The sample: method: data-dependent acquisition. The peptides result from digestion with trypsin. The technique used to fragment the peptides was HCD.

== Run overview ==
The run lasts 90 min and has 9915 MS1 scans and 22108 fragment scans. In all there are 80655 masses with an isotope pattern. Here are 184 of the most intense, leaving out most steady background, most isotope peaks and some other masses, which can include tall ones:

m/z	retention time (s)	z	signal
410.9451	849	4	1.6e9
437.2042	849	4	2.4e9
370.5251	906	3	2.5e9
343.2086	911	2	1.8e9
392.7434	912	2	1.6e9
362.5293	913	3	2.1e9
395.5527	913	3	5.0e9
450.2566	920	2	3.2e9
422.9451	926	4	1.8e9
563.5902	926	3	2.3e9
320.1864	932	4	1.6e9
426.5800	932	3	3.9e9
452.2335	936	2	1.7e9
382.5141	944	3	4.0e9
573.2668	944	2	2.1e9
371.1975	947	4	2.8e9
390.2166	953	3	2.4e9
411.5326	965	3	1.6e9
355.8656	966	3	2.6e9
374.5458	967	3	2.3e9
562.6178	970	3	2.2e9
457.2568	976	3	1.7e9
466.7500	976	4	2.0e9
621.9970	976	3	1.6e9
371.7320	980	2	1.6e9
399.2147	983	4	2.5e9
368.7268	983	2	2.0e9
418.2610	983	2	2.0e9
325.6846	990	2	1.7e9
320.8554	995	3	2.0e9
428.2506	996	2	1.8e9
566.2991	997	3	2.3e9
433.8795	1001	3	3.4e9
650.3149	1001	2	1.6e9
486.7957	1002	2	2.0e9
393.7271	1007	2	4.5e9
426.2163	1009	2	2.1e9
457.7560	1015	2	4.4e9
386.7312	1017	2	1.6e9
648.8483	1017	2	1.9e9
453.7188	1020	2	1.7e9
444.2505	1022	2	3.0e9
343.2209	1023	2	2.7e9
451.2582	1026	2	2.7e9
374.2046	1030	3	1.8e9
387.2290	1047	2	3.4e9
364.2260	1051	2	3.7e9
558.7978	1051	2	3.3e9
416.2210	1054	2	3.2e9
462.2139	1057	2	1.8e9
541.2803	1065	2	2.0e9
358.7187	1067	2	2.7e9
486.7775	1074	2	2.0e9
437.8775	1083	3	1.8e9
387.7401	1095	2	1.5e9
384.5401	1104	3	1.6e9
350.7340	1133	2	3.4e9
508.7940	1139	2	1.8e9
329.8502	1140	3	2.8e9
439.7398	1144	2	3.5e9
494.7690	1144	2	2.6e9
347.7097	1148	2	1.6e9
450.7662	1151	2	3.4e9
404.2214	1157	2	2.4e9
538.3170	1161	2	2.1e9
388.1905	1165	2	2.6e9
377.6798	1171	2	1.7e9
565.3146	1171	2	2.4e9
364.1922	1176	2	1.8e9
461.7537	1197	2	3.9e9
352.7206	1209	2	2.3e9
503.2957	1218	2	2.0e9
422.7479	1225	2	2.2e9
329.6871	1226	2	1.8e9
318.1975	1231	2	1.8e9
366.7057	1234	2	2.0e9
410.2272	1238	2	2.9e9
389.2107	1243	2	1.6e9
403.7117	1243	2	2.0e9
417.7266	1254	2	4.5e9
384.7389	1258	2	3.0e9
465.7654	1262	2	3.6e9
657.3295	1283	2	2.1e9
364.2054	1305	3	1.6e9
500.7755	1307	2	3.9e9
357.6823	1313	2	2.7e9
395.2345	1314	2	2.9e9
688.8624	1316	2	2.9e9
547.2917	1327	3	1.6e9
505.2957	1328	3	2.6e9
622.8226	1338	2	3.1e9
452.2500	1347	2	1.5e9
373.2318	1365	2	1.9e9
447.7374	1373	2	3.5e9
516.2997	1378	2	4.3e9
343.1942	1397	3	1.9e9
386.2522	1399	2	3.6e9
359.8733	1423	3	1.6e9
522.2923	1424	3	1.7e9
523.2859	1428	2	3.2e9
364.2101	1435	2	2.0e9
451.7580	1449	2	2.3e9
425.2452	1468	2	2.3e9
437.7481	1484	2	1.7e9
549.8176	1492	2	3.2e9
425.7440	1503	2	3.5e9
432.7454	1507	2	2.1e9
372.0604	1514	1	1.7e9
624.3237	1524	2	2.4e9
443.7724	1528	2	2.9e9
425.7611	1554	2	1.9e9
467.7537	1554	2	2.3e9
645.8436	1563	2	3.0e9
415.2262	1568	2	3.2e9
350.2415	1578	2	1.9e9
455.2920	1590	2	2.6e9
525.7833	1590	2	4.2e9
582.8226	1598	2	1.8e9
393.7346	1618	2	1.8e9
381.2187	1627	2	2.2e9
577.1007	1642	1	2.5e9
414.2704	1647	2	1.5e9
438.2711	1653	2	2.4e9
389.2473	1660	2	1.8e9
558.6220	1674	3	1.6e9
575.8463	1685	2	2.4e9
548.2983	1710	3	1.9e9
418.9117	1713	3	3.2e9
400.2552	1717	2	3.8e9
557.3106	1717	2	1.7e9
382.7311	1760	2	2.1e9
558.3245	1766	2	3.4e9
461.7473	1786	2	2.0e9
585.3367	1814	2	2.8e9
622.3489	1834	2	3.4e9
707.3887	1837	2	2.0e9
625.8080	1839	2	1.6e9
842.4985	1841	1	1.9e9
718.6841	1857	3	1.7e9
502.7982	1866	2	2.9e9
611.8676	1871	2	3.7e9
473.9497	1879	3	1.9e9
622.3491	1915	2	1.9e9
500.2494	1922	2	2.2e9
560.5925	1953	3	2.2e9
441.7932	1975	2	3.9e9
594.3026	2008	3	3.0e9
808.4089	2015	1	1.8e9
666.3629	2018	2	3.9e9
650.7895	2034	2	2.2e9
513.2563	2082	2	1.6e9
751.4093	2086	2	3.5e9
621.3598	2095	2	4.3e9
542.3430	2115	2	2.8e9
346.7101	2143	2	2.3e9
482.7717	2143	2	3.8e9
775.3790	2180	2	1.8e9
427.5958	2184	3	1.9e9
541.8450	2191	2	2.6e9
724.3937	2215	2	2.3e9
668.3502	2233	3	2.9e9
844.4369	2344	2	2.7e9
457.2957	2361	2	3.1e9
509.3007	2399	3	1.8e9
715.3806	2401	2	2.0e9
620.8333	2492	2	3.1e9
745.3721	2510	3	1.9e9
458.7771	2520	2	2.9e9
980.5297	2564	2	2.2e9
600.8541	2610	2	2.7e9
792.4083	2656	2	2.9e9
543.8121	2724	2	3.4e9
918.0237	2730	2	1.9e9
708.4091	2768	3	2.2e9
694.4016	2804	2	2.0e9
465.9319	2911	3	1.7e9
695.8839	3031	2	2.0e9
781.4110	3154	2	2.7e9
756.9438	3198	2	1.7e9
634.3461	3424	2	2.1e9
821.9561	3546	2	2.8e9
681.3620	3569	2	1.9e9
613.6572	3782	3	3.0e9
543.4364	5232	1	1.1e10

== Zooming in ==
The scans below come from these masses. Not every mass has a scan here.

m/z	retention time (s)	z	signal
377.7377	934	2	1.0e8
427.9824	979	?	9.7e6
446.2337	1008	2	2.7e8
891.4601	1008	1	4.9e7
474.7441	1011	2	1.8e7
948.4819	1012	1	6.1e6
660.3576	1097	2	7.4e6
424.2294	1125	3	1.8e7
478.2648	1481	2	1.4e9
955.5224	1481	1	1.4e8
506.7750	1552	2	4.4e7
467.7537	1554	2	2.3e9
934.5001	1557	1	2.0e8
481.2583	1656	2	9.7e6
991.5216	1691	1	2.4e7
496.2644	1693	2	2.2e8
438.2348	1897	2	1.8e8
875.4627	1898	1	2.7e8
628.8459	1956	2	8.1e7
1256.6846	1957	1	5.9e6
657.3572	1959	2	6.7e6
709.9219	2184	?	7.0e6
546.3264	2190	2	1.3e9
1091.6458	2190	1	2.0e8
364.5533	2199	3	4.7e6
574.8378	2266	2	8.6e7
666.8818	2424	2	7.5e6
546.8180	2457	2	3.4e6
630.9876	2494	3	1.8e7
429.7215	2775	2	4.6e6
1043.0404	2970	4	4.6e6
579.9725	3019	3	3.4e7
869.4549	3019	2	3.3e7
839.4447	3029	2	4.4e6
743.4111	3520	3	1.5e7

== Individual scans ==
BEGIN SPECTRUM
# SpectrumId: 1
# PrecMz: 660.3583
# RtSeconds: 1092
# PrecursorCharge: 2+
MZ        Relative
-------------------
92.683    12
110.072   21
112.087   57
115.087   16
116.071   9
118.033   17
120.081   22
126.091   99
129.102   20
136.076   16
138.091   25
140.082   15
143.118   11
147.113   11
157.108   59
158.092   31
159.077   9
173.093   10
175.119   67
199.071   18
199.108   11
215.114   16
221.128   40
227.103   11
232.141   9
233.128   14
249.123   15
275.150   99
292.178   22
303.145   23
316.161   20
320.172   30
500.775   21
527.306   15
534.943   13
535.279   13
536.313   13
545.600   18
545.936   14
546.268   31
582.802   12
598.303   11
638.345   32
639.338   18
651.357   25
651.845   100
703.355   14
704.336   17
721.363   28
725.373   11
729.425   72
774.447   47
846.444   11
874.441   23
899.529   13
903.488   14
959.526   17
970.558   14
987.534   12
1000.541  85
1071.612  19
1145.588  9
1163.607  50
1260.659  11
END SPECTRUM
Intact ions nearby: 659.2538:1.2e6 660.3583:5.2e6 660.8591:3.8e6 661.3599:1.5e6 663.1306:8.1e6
Peak annotations:
- 175.12: y1
- 232.14: y2
- 774.45: y7
- 903.49: y8
- 1000.54: y9
- 500.78: y9++
- 1163.61: y10
- 320.17: b2
- 546.27: b4
- 704.34: b6
- 874.44: b7
- 987.53: b8
- 1145.59: b10
- 157.11: y1-H2O
- 158.09: y1-NH3
- 215.11: y2-NH3
- 316.16: y3-NH3
- 303.15: b2-NH3
- 292.18: a2
- 846.44: a7
- 959.53: a8
- 651.36: precursor-H2O++
- 651.85: precursor-NH3++
- 159.08: int(GT)
- 199.11: int(PE-CO)
- 227.10: int(PE)
- 112.09: R-NH3 immonium
- 126.09: K(ac)-NH3 immonium
- 136.08: Y immonium
- 143.12: K(ac) immonium
Proposed sequence: RYPEGTK[Acetyl]LTGR
Conf.: 0.90
Also possible: none

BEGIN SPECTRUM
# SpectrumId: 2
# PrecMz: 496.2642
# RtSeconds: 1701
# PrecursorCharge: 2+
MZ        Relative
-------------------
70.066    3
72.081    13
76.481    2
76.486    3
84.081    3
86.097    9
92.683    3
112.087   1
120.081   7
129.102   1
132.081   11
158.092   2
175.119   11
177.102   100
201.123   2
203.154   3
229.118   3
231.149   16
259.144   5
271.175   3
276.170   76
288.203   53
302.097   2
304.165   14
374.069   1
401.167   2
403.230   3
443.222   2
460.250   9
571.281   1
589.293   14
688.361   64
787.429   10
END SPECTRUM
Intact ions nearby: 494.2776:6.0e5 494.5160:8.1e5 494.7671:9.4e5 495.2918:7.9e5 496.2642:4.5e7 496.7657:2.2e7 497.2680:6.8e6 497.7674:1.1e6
Peak annotations:
- 175.12: y1
- 288.20: y2
- 460.25: y4
- 688.36: y6
- 787.43: y7
- 304.17: b2
- 403.23: b3
- 589.29: b5
- 158.09: y1-NH3
- 271.18: y2-NH3
- 443.22: y4-NH3
- 571.28: b5-H2O
- 177.10: a1
- 276.17: a2
- 201.12: int(VE-CO)
- 229.12: int(VE)
- 302.10: int(EGD)
- 401.17: int(VEGD)
- 72.08: V immonium
- 86.10: L/I immonium
- 112.09: R-NH3 immonium
- 120.08: F immonium
Proposed sequence: [Carbamidomethyl]-FVVEGDLR
Conf.: 0.90
Also possible: none

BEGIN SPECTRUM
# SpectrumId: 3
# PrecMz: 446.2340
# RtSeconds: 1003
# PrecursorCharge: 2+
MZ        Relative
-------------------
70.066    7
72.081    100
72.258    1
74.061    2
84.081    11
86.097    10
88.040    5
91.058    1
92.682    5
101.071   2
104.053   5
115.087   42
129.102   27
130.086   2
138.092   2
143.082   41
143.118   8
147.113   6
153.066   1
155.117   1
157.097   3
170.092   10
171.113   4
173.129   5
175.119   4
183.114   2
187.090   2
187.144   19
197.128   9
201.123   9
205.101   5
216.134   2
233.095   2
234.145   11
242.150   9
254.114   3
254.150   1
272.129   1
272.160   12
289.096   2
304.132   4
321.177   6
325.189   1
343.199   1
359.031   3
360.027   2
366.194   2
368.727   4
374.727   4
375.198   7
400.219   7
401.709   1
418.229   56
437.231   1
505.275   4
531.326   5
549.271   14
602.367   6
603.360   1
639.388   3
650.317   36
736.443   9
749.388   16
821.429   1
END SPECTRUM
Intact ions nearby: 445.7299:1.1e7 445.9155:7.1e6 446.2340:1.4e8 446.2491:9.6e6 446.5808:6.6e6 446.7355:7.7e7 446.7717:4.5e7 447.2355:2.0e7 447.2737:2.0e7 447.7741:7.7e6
Peak annotations:
- 147.11: y1
- 234.15: y2
- 321.18: y3
- 418.23: y4
- 549.27: y5
- 650.32: y6
- 749.39: y7
- 375.20: y7++
- 143.08: b2
- 242.15: b3
- 343.20: b4
- 129.10: y1-H2O
- 130.09: y1-NH3
- 216.13: y2-H2O
- 400.22: y4-H2O
- 366.19: y7-H2O++
- 401.71: y8-H2O++
- 325.19: b4-H2O
- 115.09: a2
- 437.23: precursor-H2O++
- 143.12: int(AV-CO)
- 171.11: int(AV)
- 173.13: int(VT-CO)
- 183.11: int(VT-H2O)
- 201.12: int(VT)
- 205.10: int(TM-CO)
- 233.10: int(TM)
- 254.15: int(AVT-H2O)
- 272.16: int(AVT)
- 70.07: P immonium
- 72.08: V immonium
- 74.06: T immonium
- 84.08: K-NH3 immonium
- 104.05: M immonium
Proposed sequence: AAVTMPSSK
Conf.: 0.99
Also possible: none

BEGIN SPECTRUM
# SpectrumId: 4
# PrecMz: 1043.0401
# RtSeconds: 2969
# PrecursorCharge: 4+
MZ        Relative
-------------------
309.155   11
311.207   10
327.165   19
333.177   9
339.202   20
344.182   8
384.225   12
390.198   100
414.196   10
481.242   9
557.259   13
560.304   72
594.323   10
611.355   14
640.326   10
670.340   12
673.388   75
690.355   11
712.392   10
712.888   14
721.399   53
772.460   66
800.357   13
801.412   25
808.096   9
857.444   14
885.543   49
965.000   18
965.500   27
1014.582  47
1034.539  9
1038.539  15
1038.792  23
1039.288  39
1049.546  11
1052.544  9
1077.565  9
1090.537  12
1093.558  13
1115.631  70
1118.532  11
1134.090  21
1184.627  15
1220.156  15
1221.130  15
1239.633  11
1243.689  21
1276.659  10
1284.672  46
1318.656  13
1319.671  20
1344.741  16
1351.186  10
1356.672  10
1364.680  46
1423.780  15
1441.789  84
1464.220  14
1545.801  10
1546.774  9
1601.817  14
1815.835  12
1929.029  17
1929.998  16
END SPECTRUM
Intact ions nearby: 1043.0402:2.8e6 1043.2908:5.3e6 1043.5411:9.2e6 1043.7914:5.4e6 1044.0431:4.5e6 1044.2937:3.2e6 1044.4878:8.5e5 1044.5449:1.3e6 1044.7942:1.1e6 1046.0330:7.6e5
Peak annotations:
- 333.18: y3
- 390.20: y4
- 560.30: y5
- 673.39: y6
- 772.46: y7
- 885.54: y8
- 1014.58: y9
- 1115.63: y10
- 1243.69: y11
- 1344.74: y12
- 1441.79: y13
- 721.40: y13++
- 1601.82: y14
- 801.41: y14++
- 384.23: b4
- 611.36: b6
- 1239.63: b12
- 965.00: b18++
- 1077.57: b21++
- 1134.09: b22++
- 1184.63: b23++
- 1220.16: b24++
- 1284.67: b25++
- 1364.68: b26++
- 1423.78: y13-H2O
- 712.39: y13-H2O++
- 712.89: y13-NH3++
- 481.24: b5-NH3
- 594.32: b6-NH3
- 1319.67: b13-NH3
- 1038.54: precursor-H2O++++
- 1038.79: precursor-NH3++++
- 309.16: int(PTQ-H2O)
- 327.17: int(PTQ)
- 339.20: int(QLP)
- 344.18: int(TEI)
- 414.20: int(K[Acetyl]GAD)
- 557.26: int(PTQTE)
- 670.34: int(PTQTEI)
- 690.36: int(PVDHQL)
- 965.50: b18++ isotope
Proposed sequence: GNVINLSLGFSHPVDHQLPAGITAEC[Carbamidomethyl]PTQTEIVLK[Acetyl]GADK
Conf.: 0.90
Also possible: none

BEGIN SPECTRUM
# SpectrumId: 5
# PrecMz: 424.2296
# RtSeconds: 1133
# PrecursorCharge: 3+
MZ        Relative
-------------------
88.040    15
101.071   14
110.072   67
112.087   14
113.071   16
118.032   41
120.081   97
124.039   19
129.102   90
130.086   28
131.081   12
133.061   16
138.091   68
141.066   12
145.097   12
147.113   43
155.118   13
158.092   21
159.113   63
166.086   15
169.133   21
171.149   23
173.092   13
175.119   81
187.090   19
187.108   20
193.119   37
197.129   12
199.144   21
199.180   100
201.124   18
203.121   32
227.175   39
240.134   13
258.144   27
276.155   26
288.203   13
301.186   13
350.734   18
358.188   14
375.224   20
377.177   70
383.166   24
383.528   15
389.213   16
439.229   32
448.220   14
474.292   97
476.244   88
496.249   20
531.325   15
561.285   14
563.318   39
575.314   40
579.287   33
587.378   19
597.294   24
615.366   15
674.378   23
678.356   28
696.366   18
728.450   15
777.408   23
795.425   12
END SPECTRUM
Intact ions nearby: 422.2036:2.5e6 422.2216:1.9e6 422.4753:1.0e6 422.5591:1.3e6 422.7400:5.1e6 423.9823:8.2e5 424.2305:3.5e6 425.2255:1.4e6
Peak annotations:
- 175.12: y1
- 377.18: y3
- 476.24: y4
- 575.31: y5
- 674.38: y6
- 383.17: b3
- 496.25: b4
- 597.29: b5
- 696.37: b6
- 795.43: b7
- 158.09: y1-NH3
- 579.29: b5-H2O
- 678.36: b6-H2O
- 389.21: b7-H2O++
- 88.04: D immonium
- 110.07: H immonium
- 112.09: R-NH3 immonium
Proposed sequence: TSH[Carbamidomethyl]ITVVVSDR
Conf.: 0.40
Also possible: [Carbamidomethyl]-TSHITVVVSDR 0.30
The doubt is over which residue is modified.

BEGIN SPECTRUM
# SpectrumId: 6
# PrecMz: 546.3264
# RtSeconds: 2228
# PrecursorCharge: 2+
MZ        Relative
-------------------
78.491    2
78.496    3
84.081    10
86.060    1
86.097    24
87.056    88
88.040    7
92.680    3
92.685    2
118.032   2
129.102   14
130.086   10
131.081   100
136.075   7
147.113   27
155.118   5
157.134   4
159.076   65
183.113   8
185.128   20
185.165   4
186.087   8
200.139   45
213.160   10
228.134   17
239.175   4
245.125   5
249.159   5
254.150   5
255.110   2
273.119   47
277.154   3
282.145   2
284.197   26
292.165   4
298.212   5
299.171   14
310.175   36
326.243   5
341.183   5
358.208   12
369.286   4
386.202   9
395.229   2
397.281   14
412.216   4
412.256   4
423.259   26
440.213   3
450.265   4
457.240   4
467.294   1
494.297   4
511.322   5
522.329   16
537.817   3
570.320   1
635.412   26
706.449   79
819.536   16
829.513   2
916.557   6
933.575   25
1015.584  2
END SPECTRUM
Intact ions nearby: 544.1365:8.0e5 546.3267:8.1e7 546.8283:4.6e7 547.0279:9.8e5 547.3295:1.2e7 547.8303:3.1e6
Peak annotations:
- 147.11: y1
- 310.18: y2
- 423.26: y3
- 522.33: y4
- 635.41: y5
- 706.45: y6
- 819.54: y7
- 933.58: y8
- 467.29: y8++
- 159.08: b2
- 273.12: b3
- 386.20: b4
- 457.24: b5
- 570.32: b6
- 129.10: y1-H2O
- 130.09: y1-NH3
- 292.17: y2-H2O
- 916.56: y8-NH3
- 494.30: y9-NH3++
- 255.11: b3-H2O
- 440.21: b5-NH3
- 131.08: a2
- 245.13: a3
- 358.21: a4
- 537.82: precursor-NH3++
- 157.13: int(IA-CO)
- 185.13: int(IA)
- 185.17: int(LV-CO)
- 186.09: int(AN)
- 200.14: int(NI-CO)
- 213.16: int(LV)
- 228.13: int(NI)
- 249.16: int(LY-CO)
- 277.15: int(LY)
- 284.20: int(ALV)
- 298.21: int(IAL)
- 299.17: int(ANI)
- 326.24: int(LVL)
- 397.28: int(IALV)
- 412.26: int(NIAL)
- 84.08: K-NH3 immonium
- 86.10: L/I immonium
- 87.06: N immonium
- 136.08: Y immonium
Proposed sequence: SANIALVLYK
Conf.: 0.99
Also possible: none

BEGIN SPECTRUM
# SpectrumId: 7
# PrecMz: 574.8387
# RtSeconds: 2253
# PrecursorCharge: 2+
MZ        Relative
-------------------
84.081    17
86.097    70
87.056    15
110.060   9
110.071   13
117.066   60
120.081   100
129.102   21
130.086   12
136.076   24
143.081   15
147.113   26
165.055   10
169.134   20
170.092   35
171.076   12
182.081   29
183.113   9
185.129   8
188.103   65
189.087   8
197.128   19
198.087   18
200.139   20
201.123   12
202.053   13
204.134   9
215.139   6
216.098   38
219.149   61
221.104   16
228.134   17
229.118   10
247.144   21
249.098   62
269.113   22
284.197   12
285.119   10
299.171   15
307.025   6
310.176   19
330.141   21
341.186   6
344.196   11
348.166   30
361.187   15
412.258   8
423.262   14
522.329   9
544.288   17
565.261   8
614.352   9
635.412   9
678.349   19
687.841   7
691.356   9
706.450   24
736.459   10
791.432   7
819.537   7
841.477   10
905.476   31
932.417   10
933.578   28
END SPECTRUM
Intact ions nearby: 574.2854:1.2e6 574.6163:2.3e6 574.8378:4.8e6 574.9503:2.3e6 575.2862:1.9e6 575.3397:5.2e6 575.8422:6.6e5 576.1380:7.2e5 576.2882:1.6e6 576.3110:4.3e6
Compared with scan 6, the neutral mass is about 57.02 Da heavier. The peaks in common include that scan's y1, y2, y3, y4, y5, y6, y7 and y8. Shifted by that mass: that scan's b2 to 216.10, b3 to 330.14.
Peak annotations:
- 147.11: y1
- 310.18: y2
- 423.26: y3
- 522.33: y4
- 635.41: y5
- 706.45: y6
- 819.54: y7
- 933.58: y8
- 216.10: b2
- 330.14: b3
- 129.10: y1-H2O
- 130.09: y1-NH3
- 198.09: b2-H2O
- 117.07: a1
- 188.10: a2
- 284.20: int(ALV)
- 299.17: int(ANI)
- 412.26: int(NIAL)
- 84.08: K-NH3 immonium
- 86.10: L/I immonium
- 87.06: N immonium
- 136.08: Y immonium
Proposed sequence: [Carbamidomethyl]-SANIALVLYK
Conf.: 0.65
Also possible: none

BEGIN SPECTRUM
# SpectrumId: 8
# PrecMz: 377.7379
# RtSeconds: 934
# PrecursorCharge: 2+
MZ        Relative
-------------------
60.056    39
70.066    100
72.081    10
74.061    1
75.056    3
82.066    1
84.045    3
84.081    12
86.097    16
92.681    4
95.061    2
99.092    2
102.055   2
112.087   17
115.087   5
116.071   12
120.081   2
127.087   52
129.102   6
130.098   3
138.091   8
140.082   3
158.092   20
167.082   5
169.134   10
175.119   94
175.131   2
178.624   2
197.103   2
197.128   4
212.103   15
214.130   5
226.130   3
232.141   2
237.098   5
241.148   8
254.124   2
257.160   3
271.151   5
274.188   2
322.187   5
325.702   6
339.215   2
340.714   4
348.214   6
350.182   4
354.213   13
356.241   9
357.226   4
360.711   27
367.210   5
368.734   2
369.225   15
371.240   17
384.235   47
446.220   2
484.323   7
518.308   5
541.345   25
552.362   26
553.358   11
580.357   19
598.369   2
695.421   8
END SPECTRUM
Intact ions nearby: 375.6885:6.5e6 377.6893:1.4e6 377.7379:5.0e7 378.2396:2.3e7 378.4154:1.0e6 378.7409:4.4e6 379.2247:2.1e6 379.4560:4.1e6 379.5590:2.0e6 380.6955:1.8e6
Peak annotations:
- 175.12: y1
- 274.19: y2
- 371.24: y3
- 484.32: y4
- 541.35: y5
- 598.37: y6
- 214.13: b2
- 271.15: b3
- 384.24: b4
- 241.15: b5++
- 580.36: b6
- 158.09: y1-NH3
- 257.16: y2-NH3
- 354.21: y3-NH3
- 197.10: b2-NH3
- 254.12: b3-NH3
- 367.21: b4-NH3
- 232.14: b5-H2O++
- 356.24: a4
- 552.36: a6
- 368.73: precursor-H2O++
- 369.23: precursor-NH3++
- 169.13: int(PV-CO)
- 197.13: int(PV)
- 70.07: P immonium
- 72.08: V immonium
- 86.10: L/I immonium
- 112.09: R-NH3 immonium
Proposed sequence: RGGLPVR
Conf.: 0.99
Also possible: none

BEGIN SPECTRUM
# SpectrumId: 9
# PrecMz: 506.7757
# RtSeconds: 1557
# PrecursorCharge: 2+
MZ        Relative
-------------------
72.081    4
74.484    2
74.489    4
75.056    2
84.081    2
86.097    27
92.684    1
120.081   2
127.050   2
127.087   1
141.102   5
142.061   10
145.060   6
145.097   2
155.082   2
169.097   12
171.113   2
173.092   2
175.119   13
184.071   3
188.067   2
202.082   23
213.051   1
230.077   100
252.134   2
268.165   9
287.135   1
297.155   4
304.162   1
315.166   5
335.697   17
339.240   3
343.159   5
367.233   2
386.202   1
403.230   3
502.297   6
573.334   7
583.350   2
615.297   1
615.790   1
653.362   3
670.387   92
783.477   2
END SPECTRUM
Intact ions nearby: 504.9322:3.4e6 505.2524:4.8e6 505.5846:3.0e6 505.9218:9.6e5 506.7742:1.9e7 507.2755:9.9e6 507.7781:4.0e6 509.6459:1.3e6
Peak annotations:
- 175.12: y1
- 304.16: y2
- 403.23: y3
- 502.30: y4
- 573.33: y5
- 670.39: y6
- 335.70: y6++
- 783.48: y7
- 230.08: b2
- 343.16: b3
- 287.14: y2-NH3
- 386.20: y3-NH3
- 653.36: y6-NH3
- 145.06: a1
- 202.08: a2
- 315.17: a3
- 141.10: int(PA-CO)
- 169.10: int(PA)
- 171.11: int(GI)
- 268.17: int(GIP)
- 367.23: int(PAVV)
- 72.08: V immonium
- 86.10: L/I immonium
Proposed sequence: [Carbamidomethyl]-DGIPAVVER
Conf.: 0.65
Also possible: D[Carbamidomethyl]GIPAVVER 0.10
The doubt is over which residue is modified.

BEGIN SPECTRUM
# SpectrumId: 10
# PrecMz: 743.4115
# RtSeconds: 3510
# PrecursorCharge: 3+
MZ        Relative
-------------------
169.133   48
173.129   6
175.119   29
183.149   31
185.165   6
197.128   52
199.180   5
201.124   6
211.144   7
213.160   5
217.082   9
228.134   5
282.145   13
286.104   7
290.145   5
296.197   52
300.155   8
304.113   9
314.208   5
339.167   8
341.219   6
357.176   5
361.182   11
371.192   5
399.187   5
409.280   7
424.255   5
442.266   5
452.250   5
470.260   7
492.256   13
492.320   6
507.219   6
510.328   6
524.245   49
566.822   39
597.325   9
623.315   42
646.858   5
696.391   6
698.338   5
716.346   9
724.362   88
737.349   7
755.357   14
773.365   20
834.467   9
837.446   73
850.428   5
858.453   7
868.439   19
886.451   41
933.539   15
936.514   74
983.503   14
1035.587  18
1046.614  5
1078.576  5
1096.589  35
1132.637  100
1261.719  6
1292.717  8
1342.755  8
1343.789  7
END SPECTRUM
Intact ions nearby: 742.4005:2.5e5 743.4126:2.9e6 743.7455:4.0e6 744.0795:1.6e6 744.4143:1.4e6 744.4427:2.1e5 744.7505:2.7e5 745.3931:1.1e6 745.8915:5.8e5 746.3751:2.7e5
Peak annotations:
- 175.12: y1
- 290.15: y2
- 361.18: y3
- 524.25: y4
- 623.32: y5
- 724.36: y6
- 837.45: y7
- 936.51: y8
- 1035.59: y9
- 1132.64: y10
- 566.82: y10++
- 217.08: b2
- 304.11: b3
- 716.35: b6
- 773.37: b7
- 886.45: b8
- 983.50: b9
- 492.26: b9++
- 1096.59: b10
- 597.33: b11++
- 1292.72: b12
- 646.86: b12++
- 696.39: b13++
- 507.22: y4-NH3
- 286.10: b3-H2O
- 399.19: b4-H2O
- 698.34: b6-H2O
- 755.36: b7-H2O
- 868.44: b8-H2O
- 1078.58: b10-H2O
- 858.45: a8
- 169.13: int(PV-CO)
- 173.13: int(SI-CO)
- 183.15: int(LP-CO)
- 185.17: int(VI-CO)
- 197.13: int(PV)
- 201.12: int(SI)
- 211.14: int(LP)
- 213.16: int(VI)
- 228.13: int(K[Acetyl]G)
- 282.15: int(EK[Acetyl]-H2O)
- 296.20: int(PVV)
- 300.16: int(EK[Acetyl])
- 314.21: int(VIT)
- 339.17: int(EK[Acetyl]G-H2O)
- 341.22: int(K[Acetyl]GL)
- 357.18: int(EK[Acetyl]G)
- 409.28: int(IPVV)
- 470.26: int(IEK[Acetyl]G)
- 510.33: int(PVVIT)
Proposed sequence: TDSIEK[Acetyl]GLPIPVVITVYADR
Conf.: 0.65
Also possible: none

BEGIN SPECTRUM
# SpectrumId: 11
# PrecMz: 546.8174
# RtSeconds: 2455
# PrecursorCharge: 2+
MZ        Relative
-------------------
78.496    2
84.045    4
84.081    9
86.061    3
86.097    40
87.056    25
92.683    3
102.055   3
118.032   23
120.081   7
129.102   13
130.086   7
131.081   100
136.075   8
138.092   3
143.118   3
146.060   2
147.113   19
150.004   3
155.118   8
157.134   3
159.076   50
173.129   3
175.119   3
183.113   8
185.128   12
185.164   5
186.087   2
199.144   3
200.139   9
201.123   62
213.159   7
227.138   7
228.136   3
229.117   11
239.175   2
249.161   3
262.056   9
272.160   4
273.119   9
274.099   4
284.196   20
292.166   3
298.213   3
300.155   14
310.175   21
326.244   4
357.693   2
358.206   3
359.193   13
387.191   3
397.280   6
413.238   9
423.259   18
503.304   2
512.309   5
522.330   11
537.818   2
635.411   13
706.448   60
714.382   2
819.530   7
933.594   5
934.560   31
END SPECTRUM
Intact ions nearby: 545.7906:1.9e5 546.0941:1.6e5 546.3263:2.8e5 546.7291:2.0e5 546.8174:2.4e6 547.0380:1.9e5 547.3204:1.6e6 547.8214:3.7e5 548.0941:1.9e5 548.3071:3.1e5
Against scan 6, the neutral mass is about 0.98 Da heavier. Shared peaks include scan 6's b2, y1, y2, y3, y4, y5, y6 and y7. Shifted by that mass: that scan's b3 to 274.10, b4 to 387.19, y8 to 934.56.
Peak annotations:
- 147.11: y1
- 310.18: y2
- 423.26: y3
- 522.33: y4
- 635.41: y5
- 706.45: y6
- 819.53: y7
- 934.56: y8
- 503.30: y9++
- 159.08: b2
- 274.10: b3
- 387.19: b4
- 129.10: y1-H2O
- 130.09: y1-NH3
- 292.17: y2-H2O
- 131.08: a2
- 359.19: a4
- 537.82: precursor-H2O++
- 157.13: int(IA-CO)
- 185.13: int(IA)
- 185.16: int(LV-CO)
- 201.12: int(N[Deamidated]I-CO)
- 213.16: int(LV)
- 229.12: int(N[Deamidated]I)
- 284.20: int(ALV)
- 298.21: int(IAL)
- 300.16: int(AN[Deamidated]I)
- 326.24: int(LVL)
- 397.28: int(IALV)
- 413.24: int(N[Deamidated]IAL)
- 84.08: K-NH3 immonium
- 86.10: L/I immonium
- 136.08: Y immonium
Proposed sequence: SAN[Deamidated]IALVLYK
Conf.: 0.99
Also possible: none

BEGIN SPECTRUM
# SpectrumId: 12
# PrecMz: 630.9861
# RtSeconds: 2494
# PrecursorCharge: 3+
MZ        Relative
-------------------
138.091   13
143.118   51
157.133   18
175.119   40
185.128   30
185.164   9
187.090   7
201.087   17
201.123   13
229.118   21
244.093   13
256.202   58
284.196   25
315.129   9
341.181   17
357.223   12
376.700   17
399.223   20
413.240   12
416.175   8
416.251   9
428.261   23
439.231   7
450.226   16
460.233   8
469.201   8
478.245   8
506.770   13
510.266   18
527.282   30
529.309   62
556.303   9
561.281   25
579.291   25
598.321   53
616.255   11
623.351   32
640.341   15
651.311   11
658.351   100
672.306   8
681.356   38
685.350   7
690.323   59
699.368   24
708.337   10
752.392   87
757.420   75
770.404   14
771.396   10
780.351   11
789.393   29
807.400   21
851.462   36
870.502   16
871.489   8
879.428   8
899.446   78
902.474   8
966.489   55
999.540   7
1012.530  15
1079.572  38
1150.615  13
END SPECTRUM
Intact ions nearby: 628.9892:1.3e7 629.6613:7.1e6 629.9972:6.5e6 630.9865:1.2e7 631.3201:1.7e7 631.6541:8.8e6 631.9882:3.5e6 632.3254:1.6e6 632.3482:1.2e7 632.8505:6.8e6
Peak annotations: no assignments
Proposed sequence: unassigned

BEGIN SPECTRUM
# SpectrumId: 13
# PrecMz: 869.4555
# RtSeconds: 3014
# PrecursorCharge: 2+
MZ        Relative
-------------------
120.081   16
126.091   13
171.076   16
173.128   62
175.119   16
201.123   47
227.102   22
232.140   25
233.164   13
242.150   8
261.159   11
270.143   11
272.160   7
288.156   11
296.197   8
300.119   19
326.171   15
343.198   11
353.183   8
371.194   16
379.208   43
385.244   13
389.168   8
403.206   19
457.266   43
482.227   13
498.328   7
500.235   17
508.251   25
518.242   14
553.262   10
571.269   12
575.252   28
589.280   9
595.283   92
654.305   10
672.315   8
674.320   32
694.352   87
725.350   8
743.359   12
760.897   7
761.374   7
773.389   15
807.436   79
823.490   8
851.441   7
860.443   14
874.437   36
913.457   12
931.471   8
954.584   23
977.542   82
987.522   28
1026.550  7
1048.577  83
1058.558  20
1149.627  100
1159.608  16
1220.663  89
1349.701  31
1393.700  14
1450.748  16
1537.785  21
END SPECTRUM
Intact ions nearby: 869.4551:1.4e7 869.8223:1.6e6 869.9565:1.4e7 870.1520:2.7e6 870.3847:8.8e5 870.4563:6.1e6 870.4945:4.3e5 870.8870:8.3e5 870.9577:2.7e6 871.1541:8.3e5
Peak annotations:
- 175.12: y1
- 232.14: y2
- 379.21: y3
- 508.25: y4
- 595.28: y5
- 694.35: y6
- 807.44: y7
- 977.54: y8
- 1048.58: y9
- 1149.63: y10
- 1220.66: y11
- 1349.70: y12
- 1450.75: y13
- 1537.79: y14
- 201.12: b2
- 288.16: b3
- 518.24: b5
- 589.28: b6
- 761.37: b8
- 931.47: b9
- 270.14: b3-H2O
- 371.19: b4-H2O
- 500.24: b5-H2O
- 571.27: b6-H2O
- 672.32: b7-H2O
- 743.36: b8-H2O
- 913.46: b9-H2O
- 1026.55: b10-H2O
- 773.39: b15-H2O++
- 173.13: a2
- 860.44: precursor-H2O++
- 242.15: int(AK[Acetyl])
- 343.20: int(TAK[Acetyl])
- 389.17: int(STEA)
- 120.08: F immonium
- 126.09: K(ac)-NH3 immonium
Proposed sequence: SLSTEATAK[Acetyl]IVSEFGR
Conf.: 0.90
Also possible: none

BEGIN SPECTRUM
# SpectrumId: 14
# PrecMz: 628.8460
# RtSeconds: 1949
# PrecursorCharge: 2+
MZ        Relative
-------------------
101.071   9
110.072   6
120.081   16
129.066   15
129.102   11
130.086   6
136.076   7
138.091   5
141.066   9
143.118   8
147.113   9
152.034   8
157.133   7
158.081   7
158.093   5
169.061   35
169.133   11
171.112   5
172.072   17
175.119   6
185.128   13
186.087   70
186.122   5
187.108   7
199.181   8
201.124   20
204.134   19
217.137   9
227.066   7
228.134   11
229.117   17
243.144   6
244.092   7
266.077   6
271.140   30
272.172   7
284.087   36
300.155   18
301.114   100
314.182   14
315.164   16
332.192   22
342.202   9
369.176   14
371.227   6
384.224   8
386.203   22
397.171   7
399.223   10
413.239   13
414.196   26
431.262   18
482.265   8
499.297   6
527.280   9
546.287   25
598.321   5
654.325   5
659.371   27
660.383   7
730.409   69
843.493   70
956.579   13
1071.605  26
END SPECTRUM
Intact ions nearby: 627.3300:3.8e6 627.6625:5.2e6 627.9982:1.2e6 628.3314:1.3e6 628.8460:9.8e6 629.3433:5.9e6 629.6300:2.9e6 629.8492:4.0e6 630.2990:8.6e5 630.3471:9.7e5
Peak annotations:
- 147.11: y1
- 204.13: y2
- 332.19: y3
- 431.26: y4
- 546.29: y5
- 659.37: y6
- 730.41: y7
- 843.49: y8
- 956.58: y9
- 1071.61: y10
- 186.09: b2
- 301.11: b3
- 414.20: b4
- 527.28: b5
- 598.32: b6
- 129.10: y1-H2O
- 130.09: y1-NH3
- 186.12: y2-H2O
- 187.11: y2-NH3
- 314.18: y3-H2O
- 315.16: y3-NH3
- 169.06: b2-NH3
- 284.09: b3-NH3
- 397.17: b4-NH3
- 158.09: a2
- 386.20: a4
- 157.13: int(IA-CO)
- 185.13: int(IA)
- 201.12: int(DI-CO)
- 228.13: int(VQ)
- 229.12: int(DI)
- 244.09: int(QD)
- 300.16: int(ALD)
- 342.20: int(DII)
- 399.22: int(ALDV)
- 413.24: int(DIIA)
- 101.07: Q immonium
Proposed sequence: GQDIIALDVQGK
Conf.: 0.99
Also possible: none

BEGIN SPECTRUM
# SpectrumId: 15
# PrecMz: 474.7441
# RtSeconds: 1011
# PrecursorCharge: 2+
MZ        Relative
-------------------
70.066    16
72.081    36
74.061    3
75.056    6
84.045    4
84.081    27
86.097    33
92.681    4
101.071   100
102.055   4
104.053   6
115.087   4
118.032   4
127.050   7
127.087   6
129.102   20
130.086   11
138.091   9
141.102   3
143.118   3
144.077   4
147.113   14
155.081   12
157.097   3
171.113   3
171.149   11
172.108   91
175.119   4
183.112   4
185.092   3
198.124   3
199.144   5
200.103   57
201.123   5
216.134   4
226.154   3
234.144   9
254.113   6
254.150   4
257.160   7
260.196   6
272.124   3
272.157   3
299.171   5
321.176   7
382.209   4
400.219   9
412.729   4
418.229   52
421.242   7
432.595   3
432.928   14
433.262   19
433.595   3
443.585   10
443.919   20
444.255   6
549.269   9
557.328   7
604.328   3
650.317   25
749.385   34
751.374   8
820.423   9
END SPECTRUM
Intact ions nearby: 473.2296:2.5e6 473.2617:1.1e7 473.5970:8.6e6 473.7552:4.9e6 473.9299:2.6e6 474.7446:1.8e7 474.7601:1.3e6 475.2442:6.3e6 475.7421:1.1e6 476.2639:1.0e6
Relative to scan 3, this peptide measures about 57.02 Da heavier. The peaks in common include that scan's y1, y2, y3, y4, y5, y6 and y7. Moved by the same mass: that scan's b2 to 200.10, b3 to 299.17, b4 to 400.22.
Peak annotations:
- 147.11: y1
- 234.14: y2
- 321.18: y3
- 418.23: y4
- 549.27: y5
- 650.32: y6
- 749.39: y7
- 820.42: y8
- 200.10: b2
- 299.17: b3
- 400.22: b4
- 129.10: y1-H2O
- 130.09: y1-NH3
- 216.13: y2-H2O
- 382.21: b4-H2O
- 101.07: a1
- 172.11: a2
- 143.12: int(AV-CO)
- 157.10: int(PS-CO)
- 171.11: int(AV)
- 183.11: int(VT-H2O)
- 185.09: int(PS)
- 201.12: int(VT)
- 254.11: int(PSS-H2O)
- 272.12: int(PSS)
- 70.07: P immonium
- 72.08: V immonium
- 74.06: T immonium
- 84.08: K-NH3 immonium
- 104.05: M immonium
Proposed sequence: [Carbamidomethyl]-AAVTMPSSK
Conf.: 0.85
Also possible: none

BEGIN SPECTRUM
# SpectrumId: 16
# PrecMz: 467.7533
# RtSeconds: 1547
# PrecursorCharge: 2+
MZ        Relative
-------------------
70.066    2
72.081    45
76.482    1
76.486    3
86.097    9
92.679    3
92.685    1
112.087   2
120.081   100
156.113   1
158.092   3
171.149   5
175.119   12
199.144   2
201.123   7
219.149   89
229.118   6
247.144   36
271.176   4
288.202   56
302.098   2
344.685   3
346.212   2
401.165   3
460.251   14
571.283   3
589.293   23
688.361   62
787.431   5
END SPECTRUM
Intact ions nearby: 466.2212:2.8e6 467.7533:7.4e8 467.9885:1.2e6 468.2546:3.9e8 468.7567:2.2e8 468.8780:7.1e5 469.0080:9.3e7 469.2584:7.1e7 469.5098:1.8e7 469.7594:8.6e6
Compared with scan 2, this peptide measures about 57.02 Da lighter. Shared peaks include scan 2's y1, y2, y4, y6 and y7. Moved by the same mass: that scan's b2 to 247.14, b3 to 346.21.
Peak annotations:
- 175.12: y1
- 288.20: y2
- 460.25: y4
- 589.29: y5
- 688.36: y6
- 344.69: y6++
- 787.43: y7
- 247.14: b2
- 346.21: b3
- 158.09: y1-NH3
- 271.18: y2-NH3
- 571.28: y5-H2O
- 219.15: a2
- 171.15: int(VV-CO)
- 199.14: int(VV)
- 201.12: int(VE-CO)
- 229.12: int(VE)
- 302.10: int(EGD)
- 401.17: int(VEGD)
- 72.08: V immonium
- 86.10: L/I immonium
- 112.09: R-NH3 immonium
- 120.08: F immonium
Proposed sequence: FVVEGDLR
Conf.: 0.99
Also possible: none

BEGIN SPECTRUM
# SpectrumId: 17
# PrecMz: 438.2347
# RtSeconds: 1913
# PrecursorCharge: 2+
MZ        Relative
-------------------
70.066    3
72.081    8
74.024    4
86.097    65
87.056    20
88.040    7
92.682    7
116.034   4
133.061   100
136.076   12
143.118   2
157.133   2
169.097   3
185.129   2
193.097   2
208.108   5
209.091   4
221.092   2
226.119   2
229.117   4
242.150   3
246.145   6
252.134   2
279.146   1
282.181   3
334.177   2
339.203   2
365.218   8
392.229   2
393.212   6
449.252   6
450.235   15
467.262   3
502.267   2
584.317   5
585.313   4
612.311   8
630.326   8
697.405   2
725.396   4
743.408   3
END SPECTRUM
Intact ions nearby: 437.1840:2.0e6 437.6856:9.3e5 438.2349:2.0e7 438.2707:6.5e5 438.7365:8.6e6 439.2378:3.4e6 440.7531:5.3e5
Peak annotations:
- 133.06: y1
- 246.15: y2
- 226.12: b2
- 467.26: b5
- 630.33: b6
- 743.41: b7
- 116.03: y1-NH3
- 229.12: y2-NH3
- 208.11: b2-H2O
- 209.09: b2-NH3
- 279.15: b3-H2O
- 392.23: b4-H2O
- 393.21: b4-NH3
- 449.25: b5-H2O
- 450.24: b5-NH3
- 612.31: b6-H2O
- 725.40: b7-H2O
- 157.13: int(AL-CO)
- 169.10: int(PA)
- 185.13: int(AL)
- 193.10: int(GY-CO)
- 221.09: int(GY)
- 242.15: int(ALG)
- 282.18: int(PAL)
- 334.18: int(LGY)
- 339.20: int(PALG)
- 502.27: int(PALGY)
- 70.07: P immonium
- 86.10: L/I immonium
- 87.06: N immonium
- 136.08: Y immonium
Proposed sequence: QPALGYLN
Conf.: 0.99
Also possible: none

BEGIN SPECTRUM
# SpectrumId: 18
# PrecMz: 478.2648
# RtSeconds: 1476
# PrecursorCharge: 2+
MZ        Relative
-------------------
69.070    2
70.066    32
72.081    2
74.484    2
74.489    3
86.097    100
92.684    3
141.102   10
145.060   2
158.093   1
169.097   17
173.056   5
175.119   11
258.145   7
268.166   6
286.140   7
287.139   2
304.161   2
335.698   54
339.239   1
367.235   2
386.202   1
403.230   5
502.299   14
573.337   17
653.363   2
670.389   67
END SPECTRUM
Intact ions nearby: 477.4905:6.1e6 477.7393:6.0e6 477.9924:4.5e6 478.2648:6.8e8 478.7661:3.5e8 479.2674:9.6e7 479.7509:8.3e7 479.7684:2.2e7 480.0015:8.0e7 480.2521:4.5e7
Peak annotations:
- 175.12: y1
- 304.16: y2
- 403.23: y3
- 502.30: y4
- 573.34: y5
- 670.39: y6
- 335.70: y6++
- 173.06: b2
- 286.14: b3
- 158.09: y1-NH3
- 287.14: y2-NH3
- 386.20: y3-NH3
- 653.36: y6-NH3
- 145.06: a2
- 258.15: a3
- 141.10: int(PA-CO)
- 169.10: int(PA)
- 268.17: int(GIP)
- 367.24: int(PAVV)
- 70.07: P immonium
- 72.08: V immonium
- 86.10: L/I immonium
Proposed sequence: DGIPAVVER
Conf.: 0.99
Also possible: none

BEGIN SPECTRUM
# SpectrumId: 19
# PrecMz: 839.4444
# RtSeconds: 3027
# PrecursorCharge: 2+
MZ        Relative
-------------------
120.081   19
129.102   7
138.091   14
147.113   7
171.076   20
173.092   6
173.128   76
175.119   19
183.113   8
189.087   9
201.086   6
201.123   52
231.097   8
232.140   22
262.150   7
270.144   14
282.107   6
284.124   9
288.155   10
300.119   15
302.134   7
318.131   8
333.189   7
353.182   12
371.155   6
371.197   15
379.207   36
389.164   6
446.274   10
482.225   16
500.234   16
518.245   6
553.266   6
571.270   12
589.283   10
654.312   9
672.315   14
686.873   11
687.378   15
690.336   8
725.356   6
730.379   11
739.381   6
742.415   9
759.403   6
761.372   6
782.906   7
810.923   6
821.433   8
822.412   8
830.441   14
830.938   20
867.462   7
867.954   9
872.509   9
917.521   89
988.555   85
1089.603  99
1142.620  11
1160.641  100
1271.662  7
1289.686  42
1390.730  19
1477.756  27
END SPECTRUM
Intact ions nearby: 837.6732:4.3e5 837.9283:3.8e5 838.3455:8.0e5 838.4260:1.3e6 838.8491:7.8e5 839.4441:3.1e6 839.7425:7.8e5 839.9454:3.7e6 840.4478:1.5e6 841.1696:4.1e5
Peak annotations:
- 175.12: y1
- 232.14: y2
- 379.21: y3
- 917.52: y8
- 988.56: y9
- 1089.60: y10
- 1160.64: y11
- 1289.69: y12
- 1390.73: y13
- 1477.76: y14
- 739.38: y14++
- 201.12: b2
- 288.16: b3
- 518.25: b5
- 589.28: b6
- 690.34: b7
- 761.37: b8
- 1142.62: y11-H2O
- 1271.66: y12-H2O
- 730.38: y14-H2O++
- 183.11: b2-H2O
- 270.14: b3-H2O
- 500.23: b5-H2O
- 571.27: b6-H2O
- 672.32: b7-H2O
- 173.13: a2
- 830.44: precursor-H2O++
- 171.08: int(ST-H2O)
- 173.09: int(AT)
- 189.09: int(ST)
- 201.09: int(EA)
- 231.10: int(TE)
- 284.12: int(TEA-H2O)
- 300.12: int(STE-H2O)
- 302.13: int(TEA)
- 318.13: int(STE)
- 389.16: int(STEA)
- 120.08: F immonium
- 830.94: precursor-H2O++ isotope
Proposed sequence: SLSTEATAKIVSE[Dehydrated]FGR
Conf.: 0.50
Also possible: SLSTEATAKIVS[Dehydrated]EFGR 0.35
The doubt is over which residue is modified.

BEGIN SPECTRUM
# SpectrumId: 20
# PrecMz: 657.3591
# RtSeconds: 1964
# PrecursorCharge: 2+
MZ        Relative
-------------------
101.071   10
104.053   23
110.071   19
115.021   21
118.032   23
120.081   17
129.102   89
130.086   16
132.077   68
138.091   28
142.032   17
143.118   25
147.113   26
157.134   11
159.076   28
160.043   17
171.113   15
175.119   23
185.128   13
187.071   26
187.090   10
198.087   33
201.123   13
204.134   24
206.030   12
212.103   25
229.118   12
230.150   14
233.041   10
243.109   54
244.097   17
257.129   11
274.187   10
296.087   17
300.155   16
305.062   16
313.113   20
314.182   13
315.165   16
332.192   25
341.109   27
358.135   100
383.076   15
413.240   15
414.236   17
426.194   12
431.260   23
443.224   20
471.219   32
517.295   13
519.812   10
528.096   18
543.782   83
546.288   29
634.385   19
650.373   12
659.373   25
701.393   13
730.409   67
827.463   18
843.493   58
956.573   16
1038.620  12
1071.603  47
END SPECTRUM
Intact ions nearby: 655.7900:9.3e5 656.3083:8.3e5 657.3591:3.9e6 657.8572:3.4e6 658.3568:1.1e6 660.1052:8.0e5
Against scan 14, this peptide measures about 57.03 Da heavier. Shared peaks include scan 14's y3, y4, y5, y6, y7, y8, y9 and y10. Shifted by that mass: scan 14's b2 to 243.11, b3 to 358.14, b4 to 471.22.
Peak annotations:
- 147.11: y1
- 204.13: y2
- 332.19: y3
- 431.26: y4
- 546.29: y5
- 659.37: y6
- 730.41: y7
- 843.49: y8
- 956.57: y9
- 1071.60: y10
- 243.11: b2
- 358.14: b3
- 471.22: b4
- 129.10: y1-H2O
- 130.09: y1-NH3
- 314.18: y3-H2O
- 315.17: y3-NH3
- 414.24: y4-NH3
- 413.24: y8-H2O++
- 341.11: b3-NH3
- 443.22: a4
- 300.16: int(ALD)
- 101.07: Q immonium
Proposed sequence: [Carbamidomethyl]-GQDIIALDVQGK
Conf.: 0.70
Also possible: none

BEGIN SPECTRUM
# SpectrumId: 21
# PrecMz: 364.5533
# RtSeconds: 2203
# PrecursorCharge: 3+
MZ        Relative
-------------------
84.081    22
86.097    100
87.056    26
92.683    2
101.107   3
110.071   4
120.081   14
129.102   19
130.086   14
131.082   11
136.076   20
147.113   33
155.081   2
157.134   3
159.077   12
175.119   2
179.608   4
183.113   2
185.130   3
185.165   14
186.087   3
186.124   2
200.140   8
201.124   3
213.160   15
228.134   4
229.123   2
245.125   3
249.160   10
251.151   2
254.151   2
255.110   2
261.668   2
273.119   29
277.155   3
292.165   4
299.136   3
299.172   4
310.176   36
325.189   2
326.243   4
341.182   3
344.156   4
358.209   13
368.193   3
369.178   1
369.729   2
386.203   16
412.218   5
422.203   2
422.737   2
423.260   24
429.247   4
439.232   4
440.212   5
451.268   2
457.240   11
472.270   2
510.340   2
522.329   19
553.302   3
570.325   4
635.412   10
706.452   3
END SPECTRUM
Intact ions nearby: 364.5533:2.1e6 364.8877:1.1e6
Same neutral mass as scan 6, in a different charge state and at about the same time. The peaks in common include scan 6's b5, b6, y1, y2, y3, y4, y5 and y6.
Peak annotations:
- 147.11: y1
- 310.18: y2
- 423.26: y3
- 522.33: y4
- 261.67: y4++
- 635.41: y5
- 706.45: y6
- 159.08: b2
- 273.12: b3
- 386.20: b4
- 457.24: b5
- 570.33: b6
- 129.10: y1-H2O
- 130.09: y1-NH3
- 292.17: y2-H2O
- 255.11: b3-H2O
- 368.19: b4-H2O
- 369.18: b4-NH3
- 439.23: b5-H2O
- 440.21: b5-NH3
- 553.30: b6-NH3
- 131.08: a2
- 245.13: a3
- 358.21: a4
- 429.25: a5
- 157.13: int(IA-CO)
- 185.13: int(IA)
- 185.17: int(LV-CO)
- 186.09: int(AN)
- 200.14: int(NI-CO)
- 213.16: int(LV)
- 228.13: int(NI)
- 249.16: int(LY-CO)
- 277.16: int(LY)
- 299.17: int(ANI)
- 326.24: int(LVL)
- 84.08: K-NH3 immonium
- 86.10: L/I immonium
- 87.06: N immonium
- 101.11: K immonium
- 136.08: Y immonium
Proposed sequence: SANIALVLYK
Conf.: 0.99
Also possible: none

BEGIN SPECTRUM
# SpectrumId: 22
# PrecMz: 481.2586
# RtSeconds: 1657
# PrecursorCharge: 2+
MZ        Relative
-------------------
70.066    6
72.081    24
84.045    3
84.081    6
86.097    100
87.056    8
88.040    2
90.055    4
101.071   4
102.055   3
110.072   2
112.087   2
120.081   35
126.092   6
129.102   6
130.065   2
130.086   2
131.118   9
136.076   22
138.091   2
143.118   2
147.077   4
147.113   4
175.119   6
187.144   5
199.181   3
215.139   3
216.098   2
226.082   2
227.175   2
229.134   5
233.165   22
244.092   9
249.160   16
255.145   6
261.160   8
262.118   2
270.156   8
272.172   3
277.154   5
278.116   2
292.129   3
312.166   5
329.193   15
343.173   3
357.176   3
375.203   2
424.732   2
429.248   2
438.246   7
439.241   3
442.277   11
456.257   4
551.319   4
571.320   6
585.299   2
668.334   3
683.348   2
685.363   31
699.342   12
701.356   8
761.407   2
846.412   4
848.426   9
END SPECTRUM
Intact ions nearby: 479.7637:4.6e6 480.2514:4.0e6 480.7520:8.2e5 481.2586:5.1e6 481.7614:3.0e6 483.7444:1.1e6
Peak annotations: no assignments
Proposed sequence: not identified

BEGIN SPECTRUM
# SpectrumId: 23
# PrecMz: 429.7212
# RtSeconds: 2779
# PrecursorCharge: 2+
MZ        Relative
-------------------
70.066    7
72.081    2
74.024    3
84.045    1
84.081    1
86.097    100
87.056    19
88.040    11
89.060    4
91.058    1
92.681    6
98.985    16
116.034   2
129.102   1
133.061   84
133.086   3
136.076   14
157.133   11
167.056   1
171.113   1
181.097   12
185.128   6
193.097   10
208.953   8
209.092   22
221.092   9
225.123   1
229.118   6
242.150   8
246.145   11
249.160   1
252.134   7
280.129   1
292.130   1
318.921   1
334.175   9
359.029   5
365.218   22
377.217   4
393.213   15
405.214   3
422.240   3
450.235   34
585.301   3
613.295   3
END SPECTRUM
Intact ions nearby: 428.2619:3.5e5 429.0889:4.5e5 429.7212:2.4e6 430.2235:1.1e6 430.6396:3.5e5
Relative to scan 17, this peptide measures about 17.03 Da lighter. Recurring here: that scan's y1 and y2. Shifted by that mass: that scan's b2 to 209.09, b5 to 450.24, b6 to 613.30.
Peak annotations:
- 133.06: y1
- 246.15: y2
- 209.09: b2
- 280.13: b3
- 393.21: b4
- 450.24: b5
- 613.30: b6
- 116.03: y1-NH3
- 229.12: y2-NH3
- 84.05: a1
- 181.10: a2
- 252.13: a3
- 365.22: a4
- 422.24: a5
- 585.30: a6
- 157.13: int(AL-CO)
- 171.11: int(LG)
- 185.13: int(AL)
- 193.10: int(GY-CO)
- 221.09: int(GY)
- 242.15: int(ALG)
- 334.18: int(LGY)
- 405.21: int(ALGY)
- 70.07: P immonium
- 86.10: L/I immonium
- 87.06: N immonium
- 136.08: Y immonium
Proposed sequence: [Gln->pyro-Glu]-QPALGYLN
Conf.: 0.99
Also possible: none

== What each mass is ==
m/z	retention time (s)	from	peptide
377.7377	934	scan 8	RGGLPVR
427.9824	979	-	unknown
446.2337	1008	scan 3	AAVTMPSSK
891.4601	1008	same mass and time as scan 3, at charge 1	AAVTMPSSK
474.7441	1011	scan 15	[Carbamidomethyl]-AAVTMPSSK
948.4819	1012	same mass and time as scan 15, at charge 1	[Carbamidomethyl]-AAVTMPSSK
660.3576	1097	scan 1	RYPEGTK[Acetyl]LTGR
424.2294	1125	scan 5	TSH[Carbamidomethyl]ITVVVSDR (only a guess)
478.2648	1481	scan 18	DGIPAVVER
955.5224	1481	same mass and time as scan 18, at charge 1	DGIPAVVER
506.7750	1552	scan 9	[Carbamidomethyl]-DGIPAVVER (uncertain)
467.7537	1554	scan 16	FVVEGDLR
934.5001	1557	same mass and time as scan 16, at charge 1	FVVEGDLR
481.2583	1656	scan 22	unknown
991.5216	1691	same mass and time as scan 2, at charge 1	[Carbamidomethyl]-FVVEGDLR
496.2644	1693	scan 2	[Carbamidomethyl]-FVVEGDLR
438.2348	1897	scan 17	QPALGYLN
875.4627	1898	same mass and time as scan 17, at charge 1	QPALGYLN
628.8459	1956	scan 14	GQDIIALDVQGK
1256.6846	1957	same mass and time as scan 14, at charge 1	GQDIIALDVQGK
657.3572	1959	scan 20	[Carbamidomethyl]-GQDIIALDVQGK (uncertain)
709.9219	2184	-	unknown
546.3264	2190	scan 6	SANIALVLYK
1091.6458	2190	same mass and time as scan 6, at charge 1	SANIALVLYK
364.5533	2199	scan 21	SANIALVLYK
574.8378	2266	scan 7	[Carbamidomethyl]-SANIALVLYK (uncertain)
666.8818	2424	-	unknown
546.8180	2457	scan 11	SAN[Deamidated]IALVLYK
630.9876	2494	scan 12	unknown
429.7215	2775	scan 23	[Gln->pyro-Glu]-QPALGYLN
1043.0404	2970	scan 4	GNVINLSLGFSHPVDHQLPAGITAEC[Carbamidomethyl]PTQTEIVLK[Acetyl]GADK
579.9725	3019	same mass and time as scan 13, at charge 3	SLSTEATAK[Acetyl]IVSEFGR
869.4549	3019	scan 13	SLSTEATAK[Acetyl]IVSEFGR
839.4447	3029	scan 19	SLSTEATAKIVSE[Dehydrated]FGR (site uncertain)
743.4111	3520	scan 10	TDSIEK[Acetyl]GLPIPVVITVYADR (uncertain)